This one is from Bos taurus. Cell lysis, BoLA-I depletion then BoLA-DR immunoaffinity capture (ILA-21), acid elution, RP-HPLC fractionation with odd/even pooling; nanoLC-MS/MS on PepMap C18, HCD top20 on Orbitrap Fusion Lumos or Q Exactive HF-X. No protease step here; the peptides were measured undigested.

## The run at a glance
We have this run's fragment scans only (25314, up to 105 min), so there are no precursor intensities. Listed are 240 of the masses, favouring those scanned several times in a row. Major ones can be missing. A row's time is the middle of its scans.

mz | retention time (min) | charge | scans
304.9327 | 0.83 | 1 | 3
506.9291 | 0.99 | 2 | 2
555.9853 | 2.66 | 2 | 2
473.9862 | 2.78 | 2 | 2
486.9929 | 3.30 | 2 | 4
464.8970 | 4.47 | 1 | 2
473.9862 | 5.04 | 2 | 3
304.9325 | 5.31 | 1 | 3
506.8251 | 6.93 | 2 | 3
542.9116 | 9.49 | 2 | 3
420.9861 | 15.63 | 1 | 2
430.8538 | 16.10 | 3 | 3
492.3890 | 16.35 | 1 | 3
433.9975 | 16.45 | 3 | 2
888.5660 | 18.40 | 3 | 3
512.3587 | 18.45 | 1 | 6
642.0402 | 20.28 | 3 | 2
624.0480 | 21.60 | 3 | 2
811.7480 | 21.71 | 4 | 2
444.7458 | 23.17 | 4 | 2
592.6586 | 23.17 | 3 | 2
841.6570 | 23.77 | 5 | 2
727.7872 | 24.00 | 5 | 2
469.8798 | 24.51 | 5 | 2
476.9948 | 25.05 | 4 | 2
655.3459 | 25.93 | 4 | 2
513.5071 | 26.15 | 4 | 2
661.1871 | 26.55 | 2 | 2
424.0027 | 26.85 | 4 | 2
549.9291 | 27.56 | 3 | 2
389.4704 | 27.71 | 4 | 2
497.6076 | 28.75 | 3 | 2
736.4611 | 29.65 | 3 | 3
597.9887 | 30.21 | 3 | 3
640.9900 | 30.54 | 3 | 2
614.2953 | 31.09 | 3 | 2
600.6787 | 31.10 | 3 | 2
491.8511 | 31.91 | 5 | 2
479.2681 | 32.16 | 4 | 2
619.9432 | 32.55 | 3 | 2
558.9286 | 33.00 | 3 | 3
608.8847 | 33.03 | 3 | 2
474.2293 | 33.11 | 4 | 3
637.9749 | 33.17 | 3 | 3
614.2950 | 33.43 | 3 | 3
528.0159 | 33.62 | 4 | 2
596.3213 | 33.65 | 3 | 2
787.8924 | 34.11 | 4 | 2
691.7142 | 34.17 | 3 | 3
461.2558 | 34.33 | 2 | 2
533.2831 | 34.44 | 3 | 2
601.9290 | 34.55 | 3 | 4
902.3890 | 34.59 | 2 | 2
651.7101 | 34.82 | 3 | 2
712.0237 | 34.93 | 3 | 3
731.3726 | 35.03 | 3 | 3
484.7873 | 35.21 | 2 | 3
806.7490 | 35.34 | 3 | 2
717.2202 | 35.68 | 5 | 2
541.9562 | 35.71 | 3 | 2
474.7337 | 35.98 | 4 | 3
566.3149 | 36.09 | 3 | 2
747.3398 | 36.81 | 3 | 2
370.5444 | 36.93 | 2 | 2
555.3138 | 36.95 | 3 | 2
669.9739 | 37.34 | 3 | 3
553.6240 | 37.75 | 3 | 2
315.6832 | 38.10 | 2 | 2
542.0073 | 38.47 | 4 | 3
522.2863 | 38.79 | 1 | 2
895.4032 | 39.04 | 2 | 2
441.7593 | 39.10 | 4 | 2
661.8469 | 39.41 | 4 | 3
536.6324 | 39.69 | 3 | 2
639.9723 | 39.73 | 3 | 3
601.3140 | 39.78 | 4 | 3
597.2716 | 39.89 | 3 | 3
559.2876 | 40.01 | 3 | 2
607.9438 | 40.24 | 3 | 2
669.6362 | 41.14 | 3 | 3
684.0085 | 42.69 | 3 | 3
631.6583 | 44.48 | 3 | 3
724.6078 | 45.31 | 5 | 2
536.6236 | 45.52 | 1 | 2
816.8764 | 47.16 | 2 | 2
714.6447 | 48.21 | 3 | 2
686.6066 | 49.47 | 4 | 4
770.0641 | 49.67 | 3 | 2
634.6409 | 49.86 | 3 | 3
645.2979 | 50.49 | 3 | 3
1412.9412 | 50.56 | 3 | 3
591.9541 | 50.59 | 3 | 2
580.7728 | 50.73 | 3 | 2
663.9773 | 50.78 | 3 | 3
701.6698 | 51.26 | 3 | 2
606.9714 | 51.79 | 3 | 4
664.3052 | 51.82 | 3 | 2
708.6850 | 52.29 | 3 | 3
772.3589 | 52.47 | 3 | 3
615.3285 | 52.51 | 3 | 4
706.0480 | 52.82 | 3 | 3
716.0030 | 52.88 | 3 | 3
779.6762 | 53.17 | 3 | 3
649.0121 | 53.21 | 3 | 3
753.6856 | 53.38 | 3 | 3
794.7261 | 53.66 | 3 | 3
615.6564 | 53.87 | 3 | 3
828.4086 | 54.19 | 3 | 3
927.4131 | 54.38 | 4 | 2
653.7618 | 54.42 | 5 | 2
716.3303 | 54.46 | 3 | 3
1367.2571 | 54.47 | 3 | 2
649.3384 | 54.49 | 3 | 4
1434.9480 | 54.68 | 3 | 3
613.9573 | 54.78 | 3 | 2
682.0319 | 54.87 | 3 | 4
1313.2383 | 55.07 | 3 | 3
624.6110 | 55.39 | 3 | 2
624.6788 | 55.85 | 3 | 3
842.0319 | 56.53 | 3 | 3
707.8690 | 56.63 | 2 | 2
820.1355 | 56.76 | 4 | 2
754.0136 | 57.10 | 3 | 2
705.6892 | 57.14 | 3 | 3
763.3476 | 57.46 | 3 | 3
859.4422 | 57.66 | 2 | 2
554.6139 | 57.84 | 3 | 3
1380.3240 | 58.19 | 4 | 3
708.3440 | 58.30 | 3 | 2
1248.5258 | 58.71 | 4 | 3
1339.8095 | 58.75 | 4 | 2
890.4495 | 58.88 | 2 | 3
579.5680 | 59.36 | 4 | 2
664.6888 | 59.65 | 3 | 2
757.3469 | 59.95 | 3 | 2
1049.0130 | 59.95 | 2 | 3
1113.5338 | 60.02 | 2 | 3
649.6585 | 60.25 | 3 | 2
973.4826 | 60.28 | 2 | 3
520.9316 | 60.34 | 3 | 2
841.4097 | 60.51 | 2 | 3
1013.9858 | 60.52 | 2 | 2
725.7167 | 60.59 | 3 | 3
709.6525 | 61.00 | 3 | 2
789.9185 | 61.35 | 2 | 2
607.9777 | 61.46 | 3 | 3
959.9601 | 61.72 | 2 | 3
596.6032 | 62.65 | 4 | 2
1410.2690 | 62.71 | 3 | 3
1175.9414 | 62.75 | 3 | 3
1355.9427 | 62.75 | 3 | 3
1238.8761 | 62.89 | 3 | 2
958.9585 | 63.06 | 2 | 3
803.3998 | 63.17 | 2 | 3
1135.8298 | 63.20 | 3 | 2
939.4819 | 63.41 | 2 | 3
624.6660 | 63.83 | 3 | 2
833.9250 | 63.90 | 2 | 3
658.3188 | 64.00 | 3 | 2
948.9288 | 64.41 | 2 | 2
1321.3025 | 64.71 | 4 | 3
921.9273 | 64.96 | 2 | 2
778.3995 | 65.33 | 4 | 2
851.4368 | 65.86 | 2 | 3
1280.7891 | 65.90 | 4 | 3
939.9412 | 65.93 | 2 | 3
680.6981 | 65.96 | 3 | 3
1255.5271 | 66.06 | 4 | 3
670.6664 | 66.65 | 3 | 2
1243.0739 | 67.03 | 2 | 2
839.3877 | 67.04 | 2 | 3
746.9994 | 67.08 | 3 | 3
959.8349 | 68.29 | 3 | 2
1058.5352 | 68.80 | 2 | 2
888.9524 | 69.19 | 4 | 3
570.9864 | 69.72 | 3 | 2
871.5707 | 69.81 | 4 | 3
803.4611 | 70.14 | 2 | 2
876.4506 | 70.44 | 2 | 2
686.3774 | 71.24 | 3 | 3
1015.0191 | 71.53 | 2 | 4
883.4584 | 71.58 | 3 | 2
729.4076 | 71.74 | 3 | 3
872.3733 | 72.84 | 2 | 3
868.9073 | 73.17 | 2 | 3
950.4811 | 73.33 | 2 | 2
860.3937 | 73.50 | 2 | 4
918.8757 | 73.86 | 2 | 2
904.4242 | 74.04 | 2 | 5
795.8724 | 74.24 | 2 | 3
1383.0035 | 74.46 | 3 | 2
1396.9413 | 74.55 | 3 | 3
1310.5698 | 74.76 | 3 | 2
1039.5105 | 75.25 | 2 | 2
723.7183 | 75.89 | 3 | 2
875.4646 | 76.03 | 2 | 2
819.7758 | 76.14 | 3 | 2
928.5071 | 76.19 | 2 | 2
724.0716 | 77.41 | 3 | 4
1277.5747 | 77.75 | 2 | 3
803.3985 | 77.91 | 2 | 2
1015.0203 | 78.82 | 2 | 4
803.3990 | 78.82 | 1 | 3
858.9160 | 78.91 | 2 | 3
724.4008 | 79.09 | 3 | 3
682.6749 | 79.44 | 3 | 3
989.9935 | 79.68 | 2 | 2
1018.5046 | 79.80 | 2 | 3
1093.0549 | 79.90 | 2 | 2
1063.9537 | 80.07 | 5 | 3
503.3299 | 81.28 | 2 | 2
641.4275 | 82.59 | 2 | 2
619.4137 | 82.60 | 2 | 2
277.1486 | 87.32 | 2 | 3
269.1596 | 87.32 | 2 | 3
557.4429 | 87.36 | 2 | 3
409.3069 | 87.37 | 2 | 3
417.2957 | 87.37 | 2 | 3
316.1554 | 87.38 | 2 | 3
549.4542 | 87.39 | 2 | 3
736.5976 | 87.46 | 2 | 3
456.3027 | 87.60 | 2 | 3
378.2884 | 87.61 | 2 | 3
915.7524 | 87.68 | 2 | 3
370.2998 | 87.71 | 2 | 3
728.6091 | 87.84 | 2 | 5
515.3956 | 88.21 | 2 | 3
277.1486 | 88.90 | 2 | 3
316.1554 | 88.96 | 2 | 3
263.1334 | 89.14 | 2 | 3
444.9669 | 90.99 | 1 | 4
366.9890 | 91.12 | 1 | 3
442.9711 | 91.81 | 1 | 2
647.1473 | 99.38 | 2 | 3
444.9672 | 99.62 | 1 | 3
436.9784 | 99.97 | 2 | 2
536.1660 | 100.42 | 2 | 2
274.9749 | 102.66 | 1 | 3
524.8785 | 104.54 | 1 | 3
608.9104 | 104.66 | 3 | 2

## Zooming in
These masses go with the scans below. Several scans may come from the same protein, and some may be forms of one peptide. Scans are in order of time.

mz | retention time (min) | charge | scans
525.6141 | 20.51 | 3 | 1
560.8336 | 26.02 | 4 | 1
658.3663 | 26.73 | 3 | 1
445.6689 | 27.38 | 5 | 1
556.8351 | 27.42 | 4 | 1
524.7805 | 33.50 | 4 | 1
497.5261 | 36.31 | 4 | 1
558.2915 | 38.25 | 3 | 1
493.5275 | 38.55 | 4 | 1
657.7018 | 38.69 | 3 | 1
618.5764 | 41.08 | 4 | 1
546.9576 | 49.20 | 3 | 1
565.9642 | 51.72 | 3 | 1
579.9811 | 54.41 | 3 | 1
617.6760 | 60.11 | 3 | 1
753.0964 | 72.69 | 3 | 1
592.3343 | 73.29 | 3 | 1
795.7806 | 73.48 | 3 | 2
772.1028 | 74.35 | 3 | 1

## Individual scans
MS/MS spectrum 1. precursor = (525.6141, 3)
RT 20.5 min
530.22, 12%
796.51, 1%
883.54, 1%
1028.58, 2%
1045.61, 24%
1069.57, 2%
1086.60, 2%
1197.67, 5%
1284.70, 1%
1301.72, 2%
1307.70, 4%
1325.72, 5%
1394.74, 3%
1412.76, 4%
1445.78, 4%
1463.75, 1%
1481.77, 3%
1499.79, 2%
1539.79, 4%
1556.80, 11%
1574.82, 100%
Peaks accounted for: 1045.61 = y10, 1445.78 = y13 +ERD, 530.22 = b4, 1069.57 = b9, 1197.67 = b10 +K, 1325.72 = b11 +Q, 1412.76 = b12 +S, 1499.79 = b13 +S, 1028.58 = y10-NH3, 1394.74 = b12-H2O, 1481.77 = b13-H2O, 1574.82 = prec
Proposed sequence: EERDKRLAAKQSSG, probability 0.99

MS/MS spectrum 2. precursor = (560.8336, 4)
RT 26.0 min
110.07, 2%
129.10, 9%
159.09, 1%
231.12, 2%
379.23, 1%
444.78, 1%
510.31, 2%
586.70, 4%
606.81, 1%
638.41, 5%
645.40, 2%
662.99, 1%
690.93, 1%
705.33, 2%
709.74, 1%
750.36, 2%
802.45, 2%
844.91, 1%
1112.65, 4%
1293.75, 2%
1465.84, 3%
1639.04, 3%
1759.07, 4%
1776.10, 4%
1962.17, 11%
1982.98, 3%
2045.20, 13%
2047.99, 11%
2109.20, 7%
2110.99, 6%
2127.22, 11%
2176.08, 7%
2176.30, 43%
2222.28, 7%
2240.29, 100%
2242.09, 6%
Peaks accounted for: 1465.84 = y12, 510.31 = b5, 638.41 = b6 +K, 444.78 = b8^2 +HL, 1639.04 = b15, 1776.10 = b16 +H, 1962.17 = b17 +W, 2109.20 = b18 +M[Oxidation], 379.23 = b7-H2O^2, 1759.07 = b16-NH3, 2045.20 = b18-CH4SO, 2240.29 = prec, 110.07 = immonium H, 159.09 = immonium W
Proposed sequence: ARGPKKHLKRVAAPKHWM[Oxidation]L, probability 0.90

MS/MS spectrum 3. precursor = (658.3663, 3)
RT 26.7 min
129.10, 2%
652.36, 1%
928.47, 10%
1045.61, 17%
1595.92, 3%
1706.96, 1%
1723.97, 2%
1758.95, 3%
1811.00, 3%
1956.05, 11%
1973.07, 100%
Relative to scan 1, this peptide measures about 398.26 Da heavier. The peaks in common include that scan's y10. Shifted by that mass: that scan's b4 to 928.47 (b8 here), b10 to 1595.92 (b14 here), b11 to 1723.97 (b15 here), b12 to 1811.00 (b16 here).
Peaks accounted for: 1045.61 = y10, 1758.95 = y16, 928.47 = b8, 1595.92 = b14, 1723.97 = b15 +Q, 1811.00 = b16 +S, 652.36 = prec-H2O^3, 1973.07 = prec
Proposed sequence: LTIAEERDKRLAAKQSSG, probability 0.90

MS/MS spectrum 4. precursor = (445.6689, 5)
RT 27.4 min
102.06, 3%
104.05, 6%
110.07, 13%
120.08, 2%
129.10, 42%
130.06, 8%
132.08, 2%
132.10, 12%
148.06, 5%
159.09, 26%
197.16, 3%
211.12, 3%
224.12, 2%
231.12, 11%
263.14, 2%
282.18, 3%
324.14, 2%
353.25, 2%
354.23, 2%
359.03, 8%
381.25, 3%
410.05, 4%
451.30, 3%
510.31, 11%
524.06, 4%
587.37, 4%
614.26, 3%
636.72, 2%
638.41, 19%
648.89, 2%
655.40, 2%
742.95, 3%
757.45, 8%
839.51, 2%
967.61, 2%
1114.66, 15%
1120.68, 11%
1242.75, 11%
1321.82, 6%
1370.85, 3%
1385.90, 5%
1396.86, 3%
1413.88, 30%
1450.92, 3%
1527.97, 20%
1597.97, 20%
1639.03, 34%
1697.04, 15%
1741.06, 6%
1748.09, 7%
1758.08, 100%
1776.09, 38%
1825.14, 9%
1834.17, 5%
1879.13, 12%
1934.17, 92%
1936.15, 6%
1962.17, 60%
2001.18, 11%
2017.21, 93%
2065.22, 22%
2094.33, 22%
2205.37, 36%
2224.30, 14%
Against scan 2, the neutral mass is about 16.00 Da lighter. Recurring here: that scan's b5, b6, b15, b16 and b17.
Peaks accounted for: 132.10 = y1 +L, 263.14 = y2 +M, 510.31 = b5, 638.41 = b6 +K, 1413.88 = b13, 1639.03 = b15 +PK, 1776.09 = b16 +H, 1962.17 = b17 +W, 211.12 = b2-NH3, 757.45 = b7-H2O, 1396.86 = b13-NH3, 1758.08 = b16-H2O, 1385.90 = a13, 1748.09 = a16, 1934.17 = a17, 2224.30 = prec, 104.05 = immonium M, 110.07 = immonium H, 159.09 = immonium W
Proposed sequence: ARGPKKHLKRVAAPKHWML, probability 0.90

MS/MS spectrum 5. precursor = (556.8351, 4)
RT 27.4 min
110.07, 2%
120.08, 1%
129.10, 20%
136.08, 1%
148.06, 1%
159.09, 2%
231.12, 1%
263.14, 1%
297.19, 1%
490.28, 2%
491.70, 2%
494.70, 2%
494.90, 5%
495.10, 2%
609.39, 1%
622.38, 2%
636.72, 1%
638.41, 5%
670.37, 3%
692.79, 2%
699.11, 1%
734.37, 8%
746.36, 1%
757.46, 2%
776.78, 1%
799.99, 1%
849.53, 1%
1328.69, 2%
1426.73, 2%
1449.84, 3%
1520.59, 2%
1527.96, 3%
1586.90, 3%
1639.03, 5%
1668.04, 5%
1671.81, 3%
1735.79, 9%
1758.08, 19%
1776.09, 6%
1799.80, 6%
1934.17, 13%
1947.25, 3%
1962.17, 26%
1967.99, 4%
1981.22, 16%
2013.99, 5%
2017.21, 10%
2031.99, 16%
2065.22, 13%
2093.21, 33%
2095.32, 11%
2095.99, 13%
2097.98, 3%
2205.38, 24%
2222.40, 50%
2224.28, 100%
The same neutral mass as scan 4, in a different charge state and at about the same time. Shared peaks include scan 4's b6, b15, b16, b17 and y2.
Peaks accounted for: 263.14 = y2 +ML, 1449.84 = y12, 1586.90 = y13 +H, 638.41 = b6, 1639.03 = b15, 1776.09 = b16 +H, 1962.17 = b17 +W, 2093.21 = b18 +M, 757.46 = b7-H2O, 1758.08 = b16-H2O, 1934.17 = a17, 2065.22 = a18, 297.19 = int(APK), 110.07 = immonium H, 159.09 = immonium W
Proposed sequence: ARGPKKHLKRVAAPKHWML, probability 0.90

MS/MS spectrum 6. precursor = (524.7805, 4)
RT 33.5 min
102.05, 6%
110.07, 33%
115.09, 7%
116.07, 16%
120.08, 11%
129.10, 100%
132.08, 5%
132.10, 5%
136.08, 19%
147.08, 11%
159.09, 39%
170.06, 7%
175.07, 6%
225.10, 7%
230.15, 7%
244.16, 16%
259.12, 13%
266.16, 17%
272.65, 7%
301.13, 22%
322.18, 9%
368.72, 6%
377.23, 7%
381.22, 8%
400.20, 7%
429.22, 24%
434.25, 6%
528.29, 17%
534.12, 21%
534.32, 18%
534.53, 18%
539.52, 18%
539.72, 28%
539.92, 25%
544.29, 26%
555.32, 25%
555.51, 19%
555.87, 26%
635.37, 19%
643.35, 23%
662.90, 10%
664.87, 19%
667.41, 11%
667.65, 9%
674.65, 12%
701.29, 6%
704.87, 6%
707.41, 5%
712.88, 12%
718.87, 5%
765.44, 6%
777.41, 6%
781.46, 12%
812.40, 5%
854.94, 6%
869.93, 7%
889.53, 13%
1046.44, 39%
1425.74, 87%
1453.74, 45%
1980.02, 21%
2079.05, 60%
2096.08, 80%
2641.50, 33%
Peaks accounted for: 116.07 = y1 +P, 244.16 = y2 +K, 381.22 = y3 +H, 544.29 = y4 +Y, 272.65 = y4^2, 643.35 = y5 +V, 322.18 = y5^2, 869.93 = y14^2, 230.15 = b2 +KT, 781.46 = b6, 1453.74 = b12, 1425.74 = a12, 2096.08 = prec, 400.20 = int(VYH), 429.22 = int(YHK), 528.29 = int(VYHK), 102.05 = immonium E, 110.07 = immonium H, 120.08 = immonium F, 136.08 = immonium Y, 159.09 = immonium W
Proposed sequence: KTKYFIKEGDGWVYHKP, probability 0.99

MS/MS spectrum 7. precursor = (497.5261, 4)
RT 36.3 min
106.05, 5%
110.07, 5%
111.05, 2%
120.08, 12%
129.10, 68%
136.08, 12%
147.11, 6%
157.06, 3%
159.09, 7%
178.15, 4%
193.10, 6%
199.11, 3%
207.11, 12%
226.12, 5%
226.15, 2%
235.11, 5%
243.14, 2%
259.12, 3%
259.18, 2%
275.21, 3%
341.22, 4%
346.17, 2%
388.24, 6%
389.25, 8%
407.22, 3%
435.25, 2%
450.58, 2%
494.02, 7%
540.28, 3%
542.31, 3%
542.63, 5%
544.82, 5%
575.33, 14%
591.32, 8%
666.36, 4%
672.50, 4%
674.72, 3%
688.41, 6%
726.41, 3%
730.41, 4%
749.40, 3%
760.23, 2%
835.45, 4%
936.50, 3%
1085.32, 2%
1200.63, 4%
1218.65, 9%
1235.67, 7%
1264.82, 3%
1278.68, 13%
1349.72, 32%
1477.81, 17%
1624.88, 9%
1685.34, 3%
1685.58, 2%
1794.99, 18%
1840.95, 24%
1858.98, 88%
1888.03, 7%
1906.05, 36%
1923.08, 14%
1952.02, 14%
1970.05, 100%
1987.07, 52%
Peaks accounted for: 147.11 = y1 +K, 275.21 = y2 +K, 389.25 = y3 +N, 575.33 = y4 +W, 688.41 = y5 +L, 835.45 = y6 +M[Oxidation], 936.50 = y7 +T, 1278.68 = y10 +DKV, 1349.72 = y11 +A, 450.58 = y11^3, 1477.81 = y12 +K, 1624.88 = y13 +F, 591.32 = y14^3 +F, 1858.98 = y15 +S, 129.10 = y1-H2O, 666.36 = y11-H2O^2, 730.41 = y12-H2O^2, 1794.99 = y15-CH4SO, 199.11 = b2-NH3, 346.17 = b3-NH3, 1235.67 = b11-CH4SO, 1987.07 = prec, 542.31 = int(LWNK), 120.08 = immonium F, 159.09 = immonium W
Proposed sequence: KSFFKADKVTM[Oxidation]LWNKK, probability 0.99

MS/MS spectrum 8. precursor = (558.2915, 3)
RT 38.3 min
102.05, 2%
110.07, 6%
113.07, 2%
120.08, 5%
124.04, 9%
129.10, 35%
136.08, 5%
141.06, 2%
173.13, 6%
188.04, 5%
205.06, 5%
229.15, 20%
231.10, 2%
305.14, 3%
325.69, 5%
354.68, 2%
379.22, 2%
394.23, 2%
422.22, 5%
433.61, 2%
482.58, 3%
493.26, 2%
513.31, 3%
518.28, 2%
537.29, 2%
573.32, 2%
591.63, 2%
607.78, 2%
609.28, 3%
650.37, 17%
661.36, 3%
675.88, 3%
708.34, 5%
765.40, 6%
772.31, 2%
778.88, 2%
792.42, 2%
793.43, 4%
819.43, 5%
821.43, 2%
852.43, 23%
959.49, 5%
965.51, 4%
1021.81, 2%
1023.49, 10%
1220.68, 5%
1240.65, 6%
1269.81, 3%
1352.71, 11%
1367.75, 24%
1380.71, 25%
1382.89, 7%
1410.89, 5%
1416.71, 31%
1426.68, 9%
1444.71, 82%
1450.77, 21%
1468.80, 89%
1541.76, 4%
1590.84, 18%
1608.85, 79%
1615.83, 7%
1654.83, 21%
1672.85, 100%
Peaks accounted for: 229.15 = y2 +PI, 513.31 = y5 +RGA, 650.37 = y6 +H, 325.69 = y6^2, 765.40 = y7 +D, 852.43 = y8 +S, 965.51 = y9 +L, 1220.68 = y11 +RV, 1367.75 = y12 +F, 1468.80 = y13 +T, 1615.83 = y14 +M[Oxidation], 205.06 = b2 +GM[Oxidation], 609.28 = b5 +TFR, 305.14 = b5^2, 708.34 = b6 +V, 354.68 = b6^2, 821.43 = b7 +L, 1023.49 = b9 +SD, 1444.71 = b13, 1541.76 = b14 +P, 1450.77 = y13-H2O, 141.06 = b2-CH4SO, 959.49 = b9-CH4SO, 1380.71 = b13-CH4SO, 793.43 = a7, 1416.71 = a13, 1672.85 = prec, 422.22 = int(HRGA), 110.07 = immonium H, 120.08 = immonium F
Proposed sequence: GM[Oxidation]TFRVLSDHRGAPI, probability 0.99

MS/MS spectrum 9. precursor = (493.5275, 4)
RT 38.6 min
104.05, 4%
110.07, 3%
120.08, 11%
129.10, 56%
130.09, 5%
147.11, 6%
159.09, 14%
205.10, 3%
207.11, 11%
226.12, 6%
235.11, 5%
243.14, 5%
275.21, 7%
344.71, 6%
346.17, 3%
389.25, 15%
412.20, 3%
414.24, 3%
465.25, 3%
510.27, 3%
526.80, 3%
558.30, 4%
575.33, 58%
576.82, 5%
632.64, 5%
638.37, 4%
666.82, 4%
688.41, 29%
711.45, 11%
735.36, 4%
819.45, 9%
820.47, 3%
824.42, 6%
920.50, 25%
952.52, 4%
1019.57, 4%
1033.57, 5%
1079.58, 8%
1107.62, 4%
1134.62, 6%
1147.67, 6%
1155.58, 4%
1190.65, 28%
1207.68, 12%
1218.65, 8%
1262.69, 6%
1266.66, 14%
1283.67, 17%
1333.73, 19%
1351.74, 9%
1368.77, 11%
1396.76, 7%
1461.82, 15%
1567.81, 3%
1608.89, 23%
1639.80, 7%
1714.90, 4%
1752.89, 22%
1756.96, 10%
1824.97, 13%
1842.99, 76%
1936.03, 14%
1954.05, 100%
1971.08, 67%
Compared with scan 7, this peptide measures about 15.99 Da lighter. Shared peaks include that scan's y1, y2, y3, y4 and y5. Moved by the same mass: that scan's y6 to 819.45, y7 to 920.50, y10 to 1262.69, y11 to 1333.73, y12 to 1461.82.
Peaks accounted for: 147.11 = y1 +K, 275.21 = y2 +K, 389.25 = y3 +N, 575.33 = y4 +W, 688.41 = y5 +L, 344.71 = y5^2, 819.45 = y6 +M, 920.50 = y7 +T, 1019.57 = y8 +V, 1147.67 = y9 +K, 1262.69 = y10 +D, 1333.73 = y11 +A, 1461.82 = y12 +K, 1608.89 = y13 +F, 1842.99 = y15 +SF, 510.27 = b4, 638.37 = b5 +K, 824.42 = b7 +AD, 952.52 = b8 +K, 576.82 = b10^2 +VT, 1283.67 = b11 +M, 1396.76 = b12 +L, 1824.97 = b15 +WNK, 129.10 = y1-H2O, 130.09 = y1-NH3, 558.30 = y4-NH3, 346.17 = b3-NH3, 1134.62 = b10-H2O, 1266.66 = b11-NH3, 1368.77 = a12, 1971.08 = prec, 207.11 = int(SF-CO), 235.11 = int(SF), 243.14 = int(NK), 414.24 = int(ADKV), 104.05 = immonium M, 120.08 = immonium F, 159.09 = immonium W
Proposed sequence: KSFFKADKVTMLWNKK, probability 0.99

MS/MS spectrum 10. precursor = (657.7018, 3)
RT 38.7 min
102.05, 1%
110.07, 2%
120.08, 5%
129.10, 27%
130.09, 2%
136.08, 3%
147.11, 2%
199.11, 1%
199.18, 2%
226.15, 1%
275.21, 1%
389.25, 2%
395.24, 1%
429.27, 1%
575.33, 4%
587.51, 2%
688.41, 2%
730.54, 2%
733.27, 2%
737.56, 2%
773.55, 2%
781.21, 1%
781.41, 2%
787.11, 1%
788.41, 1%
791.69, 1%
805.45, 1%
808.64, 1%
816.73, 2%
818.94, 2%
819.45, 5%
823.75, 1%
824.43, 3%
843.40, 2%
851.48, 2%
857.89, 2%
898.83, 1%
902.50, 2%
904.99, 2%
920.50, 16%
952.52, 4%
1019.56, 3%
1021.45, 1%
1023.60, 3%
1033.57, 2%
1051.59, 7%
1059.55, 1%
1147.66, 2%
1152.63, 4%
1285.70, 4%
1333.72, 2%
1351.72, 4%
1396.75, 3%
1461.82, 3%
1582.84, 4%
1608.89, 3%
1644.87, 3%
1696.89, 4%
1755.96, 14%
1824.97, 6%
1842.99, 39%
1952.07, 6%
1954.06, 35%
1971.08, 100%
Same neutral mass as scan 9, in a different charge state and at about the same time. Shared peaks include scan 9's y6, y7, y8, y9, y11, y12, y13 and y15.
Peaks accounted for: 147.11 = y1 +K, 275.21 = y2 +K, 389.25 = y3 +N, 575.33 = y4 +W, 688.41 = y5 +L, 819.45 = y6 +M, 920.50 = y7 +T, 1019.56 = y8 +V, 1147.66 = y9 +K, 1333.72 = y11 +AD, 1461.82 = y12 +K, 1608.89 = y13 +F, 1755.96 = y14 +F, 1842.99 = y15 +S, 824.43 = b7, 952.52 = b8 +K, 1051.59 = b9 +V, 1152.63 = b10 +T, 1396.75 = b12 +ML, 1582.84 = b13 +W, 1696.89 = b14 +N, 1824.97 = b15 +K, 129.10 = y1-H2O, 130.09 = y1-NH3, 199.11 = b2-NH3, 1023.60 = a9, 1971.08 = prec, 120.08 = immonium F
Proposed sequence: KSFFKADKVTMLWNKK, probability 0.99

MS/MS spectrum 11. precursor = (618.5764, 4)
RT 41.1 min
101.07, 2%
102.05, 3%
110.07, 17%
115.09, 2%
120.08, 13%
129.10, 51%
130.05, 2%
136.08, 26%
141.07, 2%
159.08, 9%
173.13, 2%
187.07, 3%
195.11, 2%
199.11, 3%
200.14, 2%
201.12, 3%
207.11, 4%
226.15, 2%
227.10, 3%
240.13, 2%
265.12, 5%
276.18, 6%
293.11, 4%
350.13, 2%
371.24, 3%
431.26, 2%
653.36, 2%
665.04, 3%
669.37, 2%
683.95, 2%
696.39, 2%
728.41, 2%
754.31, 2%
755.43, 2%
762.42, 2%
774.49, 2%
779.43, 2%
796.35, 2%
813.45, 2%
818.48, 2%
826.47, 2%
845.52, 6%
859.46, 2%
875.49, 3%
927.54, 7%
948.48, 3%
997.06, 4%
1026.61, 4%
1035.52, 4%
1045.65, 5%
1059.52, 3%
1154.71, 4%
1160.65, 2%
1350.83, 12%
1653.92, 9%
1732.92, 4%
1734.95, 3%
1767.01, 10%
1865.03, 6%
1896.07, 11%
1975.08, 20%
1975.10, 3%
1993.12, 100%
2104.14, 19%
Peaks accounted for: 774.49 = y6, 845.52 = y7 +A, 1045.65 = y9 +SL, 1160.65 = y10 +D, 1653.92 = y14, 1767.01 = y15 +I, 1896.07 = y16 +E, 1993.12 = y17 +P, 997.06 = y17^2, 665.04 = y17^3, 762.42 = y19^3 +YE, 187.07 = b2 +DA, 350.13 = b3 +Y, 129.10 = y1-H2O, 818.48 = y14-H2O^2, 875.49 = y15-NH3^2, 1975.10 = y17-H2O, 2104.14 = y18-H2O, 159.08 = a2, 173.13 = int(IS-CO), 199.11 = int(EP-CO), 201.12 = int(IS), 227.10 = int(EP), 265.12 = int(YE-CO), 293.11 = int(YE), 102.05 = immonium E, 110.07 = immonium H, 136.08 = immonium Y
Proposed sequence: DAYEPEISRLHDSLATERKIK, probability 0.99

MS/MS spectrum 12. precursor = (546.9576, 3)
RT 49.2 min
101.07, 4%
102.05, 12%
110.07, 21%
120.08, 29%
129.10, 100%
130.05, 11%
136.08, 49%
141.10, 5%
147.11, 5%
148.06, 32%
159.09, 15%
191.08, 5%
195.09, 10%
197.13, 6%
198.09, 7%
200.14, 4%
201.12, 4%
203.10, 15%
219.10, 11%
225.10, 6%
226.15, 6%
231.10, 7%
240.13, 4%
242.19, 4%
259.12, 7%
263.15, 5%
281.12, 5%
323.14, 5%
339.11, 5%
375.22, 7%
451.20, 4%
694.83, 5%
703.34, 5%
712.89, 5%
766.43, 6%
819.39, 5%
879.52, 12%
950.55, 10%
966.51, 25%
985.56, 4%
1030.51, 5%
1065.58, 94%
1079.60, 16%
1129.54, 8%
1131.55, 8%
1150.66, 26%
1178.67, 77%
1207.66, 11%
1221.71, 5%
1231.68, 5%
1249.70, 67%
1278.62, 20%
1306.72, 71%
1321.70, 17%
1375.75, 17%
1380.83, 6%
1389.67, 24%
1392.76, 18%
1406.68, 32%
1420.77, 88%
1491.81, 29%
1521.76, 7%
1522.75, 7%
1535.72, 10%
Peaks accounted for: 148.06 = y1 +E, 219.10 = y2 +A, 197.13 = b2 +VP, 766.43 = b6, 879.52 = b7 +I, 950.55 = b8 +A, 1065.58 = b9 +D, 1178.67 = b10 +L, 1249.70 = b11 +A, 1306.72 = b12 +G, 1420.77 = b13 +N, 1491.81 = b14 +A, 130.05 = y1-H2O, 1522.75 = y14-NH3, 1231.68 = b11-H2O, 1221.71 = a11, 102.05 = immonium E, 110.07 = immonium H, 136.08 = immonium Y
Proposed sequence: VPLYRHIADLAGNAE, probability 0.99

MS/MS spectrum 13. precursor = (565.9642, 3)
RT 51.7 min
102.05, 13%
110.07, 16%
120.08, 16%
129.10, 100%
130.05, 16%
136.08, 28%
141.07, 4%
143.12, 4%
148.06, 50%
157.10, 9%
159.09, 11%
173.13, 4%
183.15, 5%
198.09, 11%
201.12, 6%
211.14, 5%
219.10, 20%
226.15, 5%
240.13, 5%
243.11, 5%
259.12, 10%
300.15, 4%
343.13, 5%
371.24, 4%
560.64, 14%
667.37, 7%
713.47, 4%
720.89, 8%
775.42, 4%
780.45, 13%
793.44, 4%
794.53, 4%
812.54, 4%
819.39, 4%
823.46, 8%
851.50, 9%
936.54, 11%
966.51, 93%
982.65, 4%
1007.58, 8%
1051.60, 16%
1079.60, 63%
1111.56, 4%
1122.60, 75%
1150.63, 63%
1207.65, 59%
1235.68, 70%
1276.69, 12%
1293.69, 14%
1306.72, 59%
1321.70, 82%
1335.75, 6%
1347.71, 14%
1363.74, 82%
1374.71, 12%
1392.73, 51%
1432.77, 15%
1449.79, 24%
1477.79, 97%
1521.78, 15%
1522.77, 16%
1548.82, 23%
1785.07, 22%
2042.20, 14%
Relative to scan 12, this peptide measures about 57.02 Da heavier. Recurring here: that scan's y1 and y2. Shifted by that mass: that scan's b6 to 823.46 (b7 here), b7 to 936.54 (b8 here), b8 to 1007.58 (b9 here), b9 to 1122.60 (b10 here), b10 to 1235.68 (b11 here).
Peaks accounted for: 148.06 = y1 +E, 219.10 = y2 +A, 157.10 = b2 +GV, 823.46 = b7, 936.54 = b8 +I, 1007.58 = b9 +A, 1122.60 = b10 +D, 1235.68 = b11 +L, 1306.72 = b12 +A, 1363.74 = b13 +G, 1477.79 = b14 +N, 1548.82 = b15 +A, 130.05 = y1-H2O, 1521.78 = y14-H2O, 1522.77 = y14-NH3, 129.10 = a2, 226.15 = a3, 1335.75 = a13, 1449.79 = a14, 183.15 = int(PL-CO), 211.14 = int(PL), 243.11 = int(AGN), 300.15 = int(IAD), 667.37 = int(PLYRH), 780.45 = int(PLYRHI), 102.05 = immonium E, 110.07 = immonium H, 136.08 = immonium Y
Proposed sequence: GVPLYRHIADLAGNAE, probability 0.99

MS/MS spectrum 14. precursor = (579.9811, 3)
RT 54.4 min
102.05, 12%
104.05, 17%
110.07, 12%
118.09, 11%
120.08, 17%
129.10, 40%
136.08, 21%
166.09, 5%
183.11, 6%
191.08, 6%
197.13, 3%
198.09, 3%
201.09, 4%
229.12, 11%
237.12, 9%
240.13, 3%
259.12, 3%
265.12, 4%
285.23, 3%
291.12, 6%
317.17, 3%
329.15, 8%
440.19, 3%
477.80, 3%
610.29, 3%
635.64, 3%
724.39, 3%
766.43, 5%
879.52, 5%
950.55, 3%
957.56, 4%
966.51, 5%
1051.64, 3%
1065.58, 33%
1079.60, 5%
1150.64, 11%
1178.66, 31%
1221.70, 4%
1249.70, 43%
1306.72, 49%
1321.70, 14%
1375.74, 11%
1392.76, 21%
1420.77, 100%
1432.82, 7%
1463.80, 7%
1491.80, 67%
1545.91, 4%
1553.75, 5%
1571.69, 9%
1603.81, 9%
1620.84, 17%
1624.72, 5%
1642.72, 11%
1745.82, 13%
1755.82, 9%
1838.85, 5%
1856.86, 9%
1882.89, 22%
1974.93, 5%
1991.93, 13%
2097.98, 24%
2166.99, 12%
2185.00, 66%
Against scan 12, this peptide measures about 99.07 Da heavier. Recurring here: that scan's b7, b8, b9, b10, b11, b12, b13 and b14.
Peaks accounted for: 118.09 = y1 +V, 197.13 = b2 +VP, 766.43 = b6, 879.52 = b7 +I, 950.55 = b8 +A, 1065.58 = b9 +D, 1178.66 = b10 +L, 1249.70 = b11 +A, 1306.72 = b12 +G, 1420.77 = b13 +N, 1491.80 = b14 +A, 1620.84 = b15 +E, 229.12 = y2-H2O, 1603.81 = b15-NH3, 1221.70 = a11, 1463.80 = a14, 201.09 = int(AE), 102.05 = immonium E, 110.07 = immonium H, 136.08 = immonium Y
Proposed sequence: VPLYRHIADLAGNAEV, probability 0.99

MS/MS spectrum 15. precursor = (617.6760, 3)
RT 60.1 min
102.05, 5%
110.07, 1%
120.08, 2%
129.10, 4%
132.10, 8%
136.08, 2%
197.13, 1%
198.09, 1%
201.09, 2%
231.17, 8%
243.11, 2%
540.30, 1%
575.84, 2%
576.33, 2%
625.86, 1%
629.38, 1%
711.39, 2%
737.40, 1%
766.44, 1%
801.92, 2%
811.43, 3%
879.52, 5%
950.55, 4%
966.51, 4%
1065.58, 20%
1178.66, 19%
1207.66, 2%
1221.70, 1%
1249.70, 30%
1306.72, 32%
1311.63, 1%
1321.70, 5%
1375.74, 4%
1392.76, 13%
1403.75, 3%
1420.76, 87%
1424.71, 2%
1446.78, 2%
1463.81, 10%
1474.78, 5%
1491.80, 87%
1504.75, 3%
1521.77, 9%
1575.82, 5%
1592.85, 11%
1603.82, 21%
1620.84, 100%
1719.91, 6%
Relative to scan 14, this peptide measures about 113.08 Da heavier. The peaks in common include that scan's b8, b9, b10, b11, b12, b13, b14 and b15. Moved by the same mass: that scan's y1 to 231.17 (y2 here).
Peaks accounted for: 132.10 = y1 +I, 231.17 = y2 +V, 197.13 = b2 +VP, 629.38 = b5 +LYR, 766.44 = b6 +H, 879.52 = b7 +I, 950.55 = b8 +A, 1065.58 = b9 +D, 1178.66 = b10 +L, 1249.70 = b11 +A, 1306.72 = b12 +G, 1420.76 = b13 +N, 1491.80 = b14 +A, 1620.84 = b15 +E, 1719.91 = b16 +V, 1403.75 = b13-NH3, 1474.78 = b14-NH3, 737.40 = b14-H2O^2, 1603.82 = b15-NH3, 801.92 = b15-H2O^2, 1221.70 = a11, 1463.81 = a14, 1592.85 = a15, 201.09 = int(AE), 243.11 = int(AGN), 102.05 = immonium E, 110.07 = immonium H, 136.08 = immonium Y
Proposed sequence: VPLYRHIADLAGNAEVI, probability 0.99

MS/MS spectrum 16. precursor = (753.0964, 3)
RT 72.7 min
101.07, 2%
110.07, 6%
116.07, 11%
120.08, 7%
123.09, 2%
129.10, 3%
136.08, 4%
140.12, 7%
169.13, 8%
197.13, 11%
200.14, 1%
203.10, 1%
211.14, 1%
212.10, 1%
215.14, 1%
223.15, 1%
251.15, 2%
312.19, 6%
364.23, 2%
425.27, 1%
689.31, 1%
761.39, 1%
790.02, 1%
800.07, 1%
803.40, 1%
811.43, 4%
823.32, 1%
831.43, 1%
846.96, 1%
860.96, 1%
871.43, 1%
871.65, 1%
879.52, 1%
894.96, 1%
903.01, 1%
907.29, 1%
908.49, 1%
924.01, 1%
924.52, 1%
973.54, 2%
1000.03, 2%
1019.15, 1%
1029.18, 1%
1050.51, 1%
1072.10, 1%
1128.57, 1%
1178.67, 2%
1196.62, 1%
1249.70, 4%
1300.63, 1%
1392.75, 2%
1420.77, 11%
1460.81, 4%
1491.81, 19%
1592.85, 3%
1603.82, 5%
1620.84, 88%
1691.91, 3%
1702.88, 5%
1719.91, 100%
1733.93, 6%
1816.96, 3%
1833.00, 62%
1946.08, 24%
Compared with scan 15, the neutral mass is about 406.26 Da heavier. The peaks in common include scan 15's b2, b7, b10, b11, b13, b14, b15 and b16.
Peaks accounted for: 116.07 = y1 +P, 215.14 = y2 +V, 312.19 = y3 +P, 425.27 = y4 +L, 197.13 = b2 +VP, 879.52 = b7, 1178.67 = b10 +ADL, 1249.70 = b11 +A, 1420.77 = b13 +GN, 1491.81 = b14 +A, 1620.84 = b15 +E, 1719.91 = b16 +V, 1833.00 = b17 +I, 1946.08 = b18 +L, 973.54 = b18^2, 1603.82 = b15-NH3, 1702.88 = b16-NH3, 908.49 = b17-NH3^2, 169.13 = a2, 1592.85 = a15, 1691.91 = a16, 211.14 = int(PL), 223.15 = int(HI-CO), 251.15 = int(HI), 110.07 = immonium H, 136.08 = immonium Y
Proposed sequence: VPLYRHIADLAGNAEVILPVP, probability 0.99

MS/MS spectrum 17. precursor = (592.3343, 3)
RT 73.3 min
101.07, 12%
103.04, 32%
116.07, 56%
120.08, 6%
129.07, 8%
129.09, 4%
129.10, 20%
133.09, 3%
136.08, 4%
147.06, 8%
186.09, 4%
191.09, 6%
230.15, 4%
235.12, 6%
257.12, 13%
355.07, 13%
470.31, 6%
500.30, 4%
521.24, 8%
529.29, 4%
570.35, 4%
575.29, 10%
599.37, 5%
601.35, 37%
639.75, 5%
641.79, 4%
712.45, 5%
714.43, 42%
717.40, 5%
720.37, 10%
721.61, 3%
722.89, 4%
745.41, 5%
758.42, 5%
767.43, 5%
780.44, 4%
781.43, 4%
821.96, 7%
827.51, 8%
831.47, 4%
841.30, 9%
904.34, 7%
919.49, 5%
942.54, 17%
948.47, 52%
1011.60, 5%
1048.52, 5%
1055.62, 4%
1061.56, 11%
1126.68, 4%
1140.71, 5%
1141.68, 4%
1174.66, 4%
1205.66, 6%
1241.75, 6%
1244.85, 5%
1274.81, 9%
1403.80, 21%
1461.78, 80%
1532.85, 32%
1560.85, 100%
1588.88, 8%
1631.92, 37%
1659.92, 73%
Peaks accounted for: 116.07 = y1 +P, 470.31 = y4 +RVV, 601.35 = y5 +M, 714.43 = y6 +L, 827.51 = y7 +I, 942.54 = y8 +D, 1055.62 = y9 +L, 129.07 = b2 +AG, 257.12 = b3 +Q, 521.24 = b5 +YT, 720.37 = b7 +KA, 948.47 = b9 +LD, 1061.56 = b10 +I, 1461.78 = b13 +LMR, 1560.85 = b14 +V, 1659.92 = b15 +V, 722.89 = b13-NH3^2, 821.96 = b15-NH3^2, 101.07 = a2, 1532.85 = a14, 1631.92 = a15, 186.09 = int(GQ), 230.15 = int(TK), 500.30 = int(LMRV), 136.08 = immonium Y
Proposed sequence: AGQYTKALDILMRVVP, probability 0.99

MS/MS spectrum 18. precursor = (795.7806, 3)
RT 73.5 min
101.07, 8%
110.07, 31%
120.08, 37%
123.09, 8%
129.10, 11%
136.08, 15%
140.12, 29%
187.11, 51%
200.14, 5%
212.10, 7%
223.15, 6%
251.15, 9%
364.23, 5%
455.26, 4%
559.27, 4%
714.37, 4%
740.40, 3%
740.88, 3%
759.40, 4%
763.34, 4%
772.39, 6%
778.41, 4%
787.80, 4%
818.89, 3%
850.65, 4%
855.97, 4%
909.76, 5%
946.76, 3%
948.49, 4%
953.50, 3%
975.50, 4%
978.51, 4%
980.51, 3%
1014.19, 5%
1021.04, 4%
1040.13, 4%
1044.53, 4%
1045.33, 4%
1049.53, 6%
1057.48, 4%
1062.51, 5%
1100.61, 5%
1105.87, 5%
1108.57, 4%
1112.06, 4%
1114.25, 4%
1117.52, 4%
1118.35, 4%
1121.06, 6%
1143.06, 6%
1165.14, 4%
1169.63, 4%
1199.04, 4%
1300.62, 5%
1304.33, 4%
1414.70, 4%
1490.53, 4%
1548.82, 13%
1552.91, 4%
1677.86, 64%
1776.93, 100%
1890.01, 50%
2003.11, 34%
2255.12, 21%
Peaks accounted for: 187.11 = y2 +PA, 1548.82 = b15, 1677.86 = b16 +E, 1776.93 = b17 +V, 1890.01 = b18 +I, 2003.11 = b19 +L, 129.10 = a2, 223.15 = int(HI-CO), 251.15 = int(HI), 110.07 = immonium H, 136.08 = immonium Y
Proposed sequence: GVPLYRHIADLAGNAEVILPVPA, probability 0.85

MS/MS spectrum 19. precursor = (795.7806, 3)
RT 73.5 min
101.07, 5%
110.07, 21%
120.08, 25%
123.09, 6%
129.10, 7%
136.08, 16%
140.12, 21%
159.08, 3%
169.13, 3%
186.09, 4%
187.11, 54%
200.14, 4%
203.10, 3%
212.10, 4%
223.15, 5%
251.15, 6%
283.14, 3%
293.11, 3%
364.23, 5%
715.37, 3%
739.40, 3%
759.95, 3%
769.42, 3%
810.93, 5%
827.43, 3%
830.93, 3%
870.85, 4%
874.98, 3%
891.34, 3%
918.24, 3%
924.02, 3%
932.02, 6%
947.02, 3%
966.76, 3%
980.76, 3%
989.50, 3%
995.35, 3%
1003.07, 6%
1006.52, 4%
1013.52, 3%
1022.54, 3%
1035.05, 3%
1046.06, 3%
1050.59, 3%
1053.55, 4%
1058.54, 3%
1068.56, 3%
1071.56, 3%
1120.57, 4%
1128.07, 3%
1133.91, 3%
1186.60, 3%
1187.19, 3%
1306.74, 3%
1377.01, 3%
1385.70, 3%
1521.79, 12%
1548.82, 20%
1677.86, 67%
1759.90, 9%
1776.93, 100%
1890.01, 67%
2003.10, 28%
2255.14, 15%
The same precursor as scan 18 and at about the same time. The peaks in common include scan 18's b15, b16, b17, b18, b19 and y2.
Peaks accounted for: 187.11 = y2 +PA, 739.40 = b14^2, 1548.82 = b15 +A, 1677.86 = b16 +E, 1776.93 = b17 +V, 1890.01 = b18 +I, 2003.10 = b19 +L, 1050.59 = b20^2 +P, 830.93 = b16-NH3^2, 1759.90 = b17-NH3, 129.10 = a2, 186.09 = int(NA), 223.15 = int(HI-CO), 251.15 = int(HI), 110.07 = immonium H, 136.08 = immonium Y
Proposed sequence: GVPLYRHIADLAGNAEVILPVPA, probability 0.90

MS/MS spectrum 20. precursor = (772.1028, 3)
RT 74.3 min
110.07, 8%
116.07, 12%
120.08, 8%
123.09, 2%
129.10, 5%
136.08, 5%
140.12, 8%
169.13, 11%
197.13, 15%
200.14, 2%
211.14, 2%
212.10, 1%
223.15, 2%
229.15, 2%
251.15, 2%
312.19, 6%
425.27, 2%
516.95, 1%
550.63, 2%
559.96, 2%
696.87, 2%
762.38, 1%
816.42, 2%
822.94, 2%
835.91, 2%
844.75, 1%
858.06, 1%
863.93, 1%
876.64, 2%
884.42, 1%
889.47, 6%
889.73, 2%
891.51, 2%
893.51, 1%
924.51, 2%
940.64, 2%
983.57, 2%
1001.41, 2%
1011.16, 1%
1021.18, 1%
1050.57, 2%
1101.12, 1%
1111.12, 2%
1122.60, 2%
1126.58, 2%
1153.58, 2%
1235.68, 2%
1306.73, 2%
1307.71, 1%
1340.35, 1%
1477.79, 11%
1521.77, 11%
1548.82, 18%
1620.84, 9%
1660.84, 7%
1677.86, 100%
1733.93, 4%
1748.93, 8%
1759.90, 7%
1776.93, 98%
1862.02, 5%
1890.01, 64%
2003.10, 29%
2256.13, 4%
Compared with scan 16, this peptide measures about 57.02 Da heavier. Shared peaks include that scan's y1, y3 and y4. Moved by the same mass: that scan's b10 to 1235.68 (b11 here), b11 to 1306.73 (b12 here), b13 to 1477.79 (b14 here), b14 to 1548.82 (b15 here), b15 to 1677.86 (b16 here).
Peaks accounted for: 116.07 = y1 +P, 312.19 = y3 +PV, 425.27 = y4 +L, 1307.71 = y13, 1122.60 = b10, 1235.68 = b11 +L, 1306.73 = b12 +A, 1477.79 = b14 +GN, 1548.82 = b15 +A, 1677.86 = b16 +E, 1776.93 = b17 +V, 1890.01 = b18 +I, 2003.10 = b19 +L, 1050.57 = b20^2 +P, 197.13 = y2-H2O, 1660.84 = b16-NH3, 1759.90 = b17-NH3, 129.10 = a2, 1748.93 = a17, 1862.02 = a18, 211.14 = int(PL), 223.15 = int(HI-CO), 251.15 = int(HI), 110.07 = immonium H, 136.08 = immonium Y
Proposed sequence: GVPLYRHIADLAGNAEVILPVP, probability 0.99

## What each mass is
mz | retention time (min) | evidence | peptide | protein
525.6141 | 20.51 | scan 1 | EERDKRLAAKQSSG | RPS4
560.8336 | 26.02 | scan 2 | ARGPKKHLKRVAAPKHWM[Oxidation]L | RPS4
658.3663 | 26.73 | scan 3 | LTIAEERDKRLAAKQSSG | RPS4
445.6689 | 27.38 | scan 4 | ARGPKKHLKRVAAPKHWML | RPS4
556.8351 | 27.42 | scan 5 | ARGPKKHLKRVAAPKHWML | RPS4
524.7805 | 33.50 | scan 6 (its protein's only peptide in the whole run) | KTKYFIKEGDGWVYHKP | OSBPL11 (rests on one peptide)
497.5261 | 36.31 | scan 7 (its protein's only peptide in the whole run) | KSFFKADKVTM[Oxidation]LWNKK | EIF2A (rests on one peptide)
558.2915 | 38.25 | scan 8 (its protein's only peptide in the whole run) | GM[Oxidation]TFRVLSDHRGAPI | WDR90 (rests on one peptide)
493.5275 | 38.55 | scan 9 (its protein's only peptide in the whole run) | KSFFKADKVTMLWNKK | EIF2A (rests on one peptide)
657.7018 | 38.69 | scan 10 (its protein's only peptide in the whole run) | KSFFKADKVTMLWNKK | EIF2A (rests on one peptide)
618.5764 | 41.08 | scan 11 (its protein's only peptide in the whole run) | DAYEPEISRLHDSLATERKIK | SPCS2 (rests on one peptide)
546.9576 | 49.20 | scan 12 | VPLYRHIADLAGNAE | ENO1
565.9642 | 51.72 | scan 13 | GVPLYRHIADLAGNAE | ENO1
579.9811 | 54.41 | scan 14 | VPLYRHIADLAGNAEV | ENO1
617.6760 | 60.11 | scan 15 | VPLYRHIADLAGNAEVI | ENO1
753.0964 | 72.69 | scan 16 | VPLYRHIADLAGNAEVILPVP | ENO1
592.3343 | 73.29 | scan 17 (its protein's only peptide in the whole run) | AGQYTKALDILMRVVP | SNX20 (rests on one peptide)
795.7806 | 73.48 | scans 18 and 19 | GVPLYRHIADLAGNAEVILPVPA | ENO1
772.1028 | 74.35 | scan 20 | GVPLYRHIADLAGNAEVILPVP | ENO1

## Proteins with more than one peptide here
- Scans 1, 2, 3, 4 and 5: 3 peptides of Small ribosomal subunit protein eS4 (RPS4, P79103). These scans cover residues 2-20 and 246-263 of its 263 residues.
- Scans 12, 13, 14, 15, 16, 18, 19 and 20: 7 peptides of Alpha-enolase (ENO1, Q9XSJ4). These scans cover residues 127-149 of its 434 residues.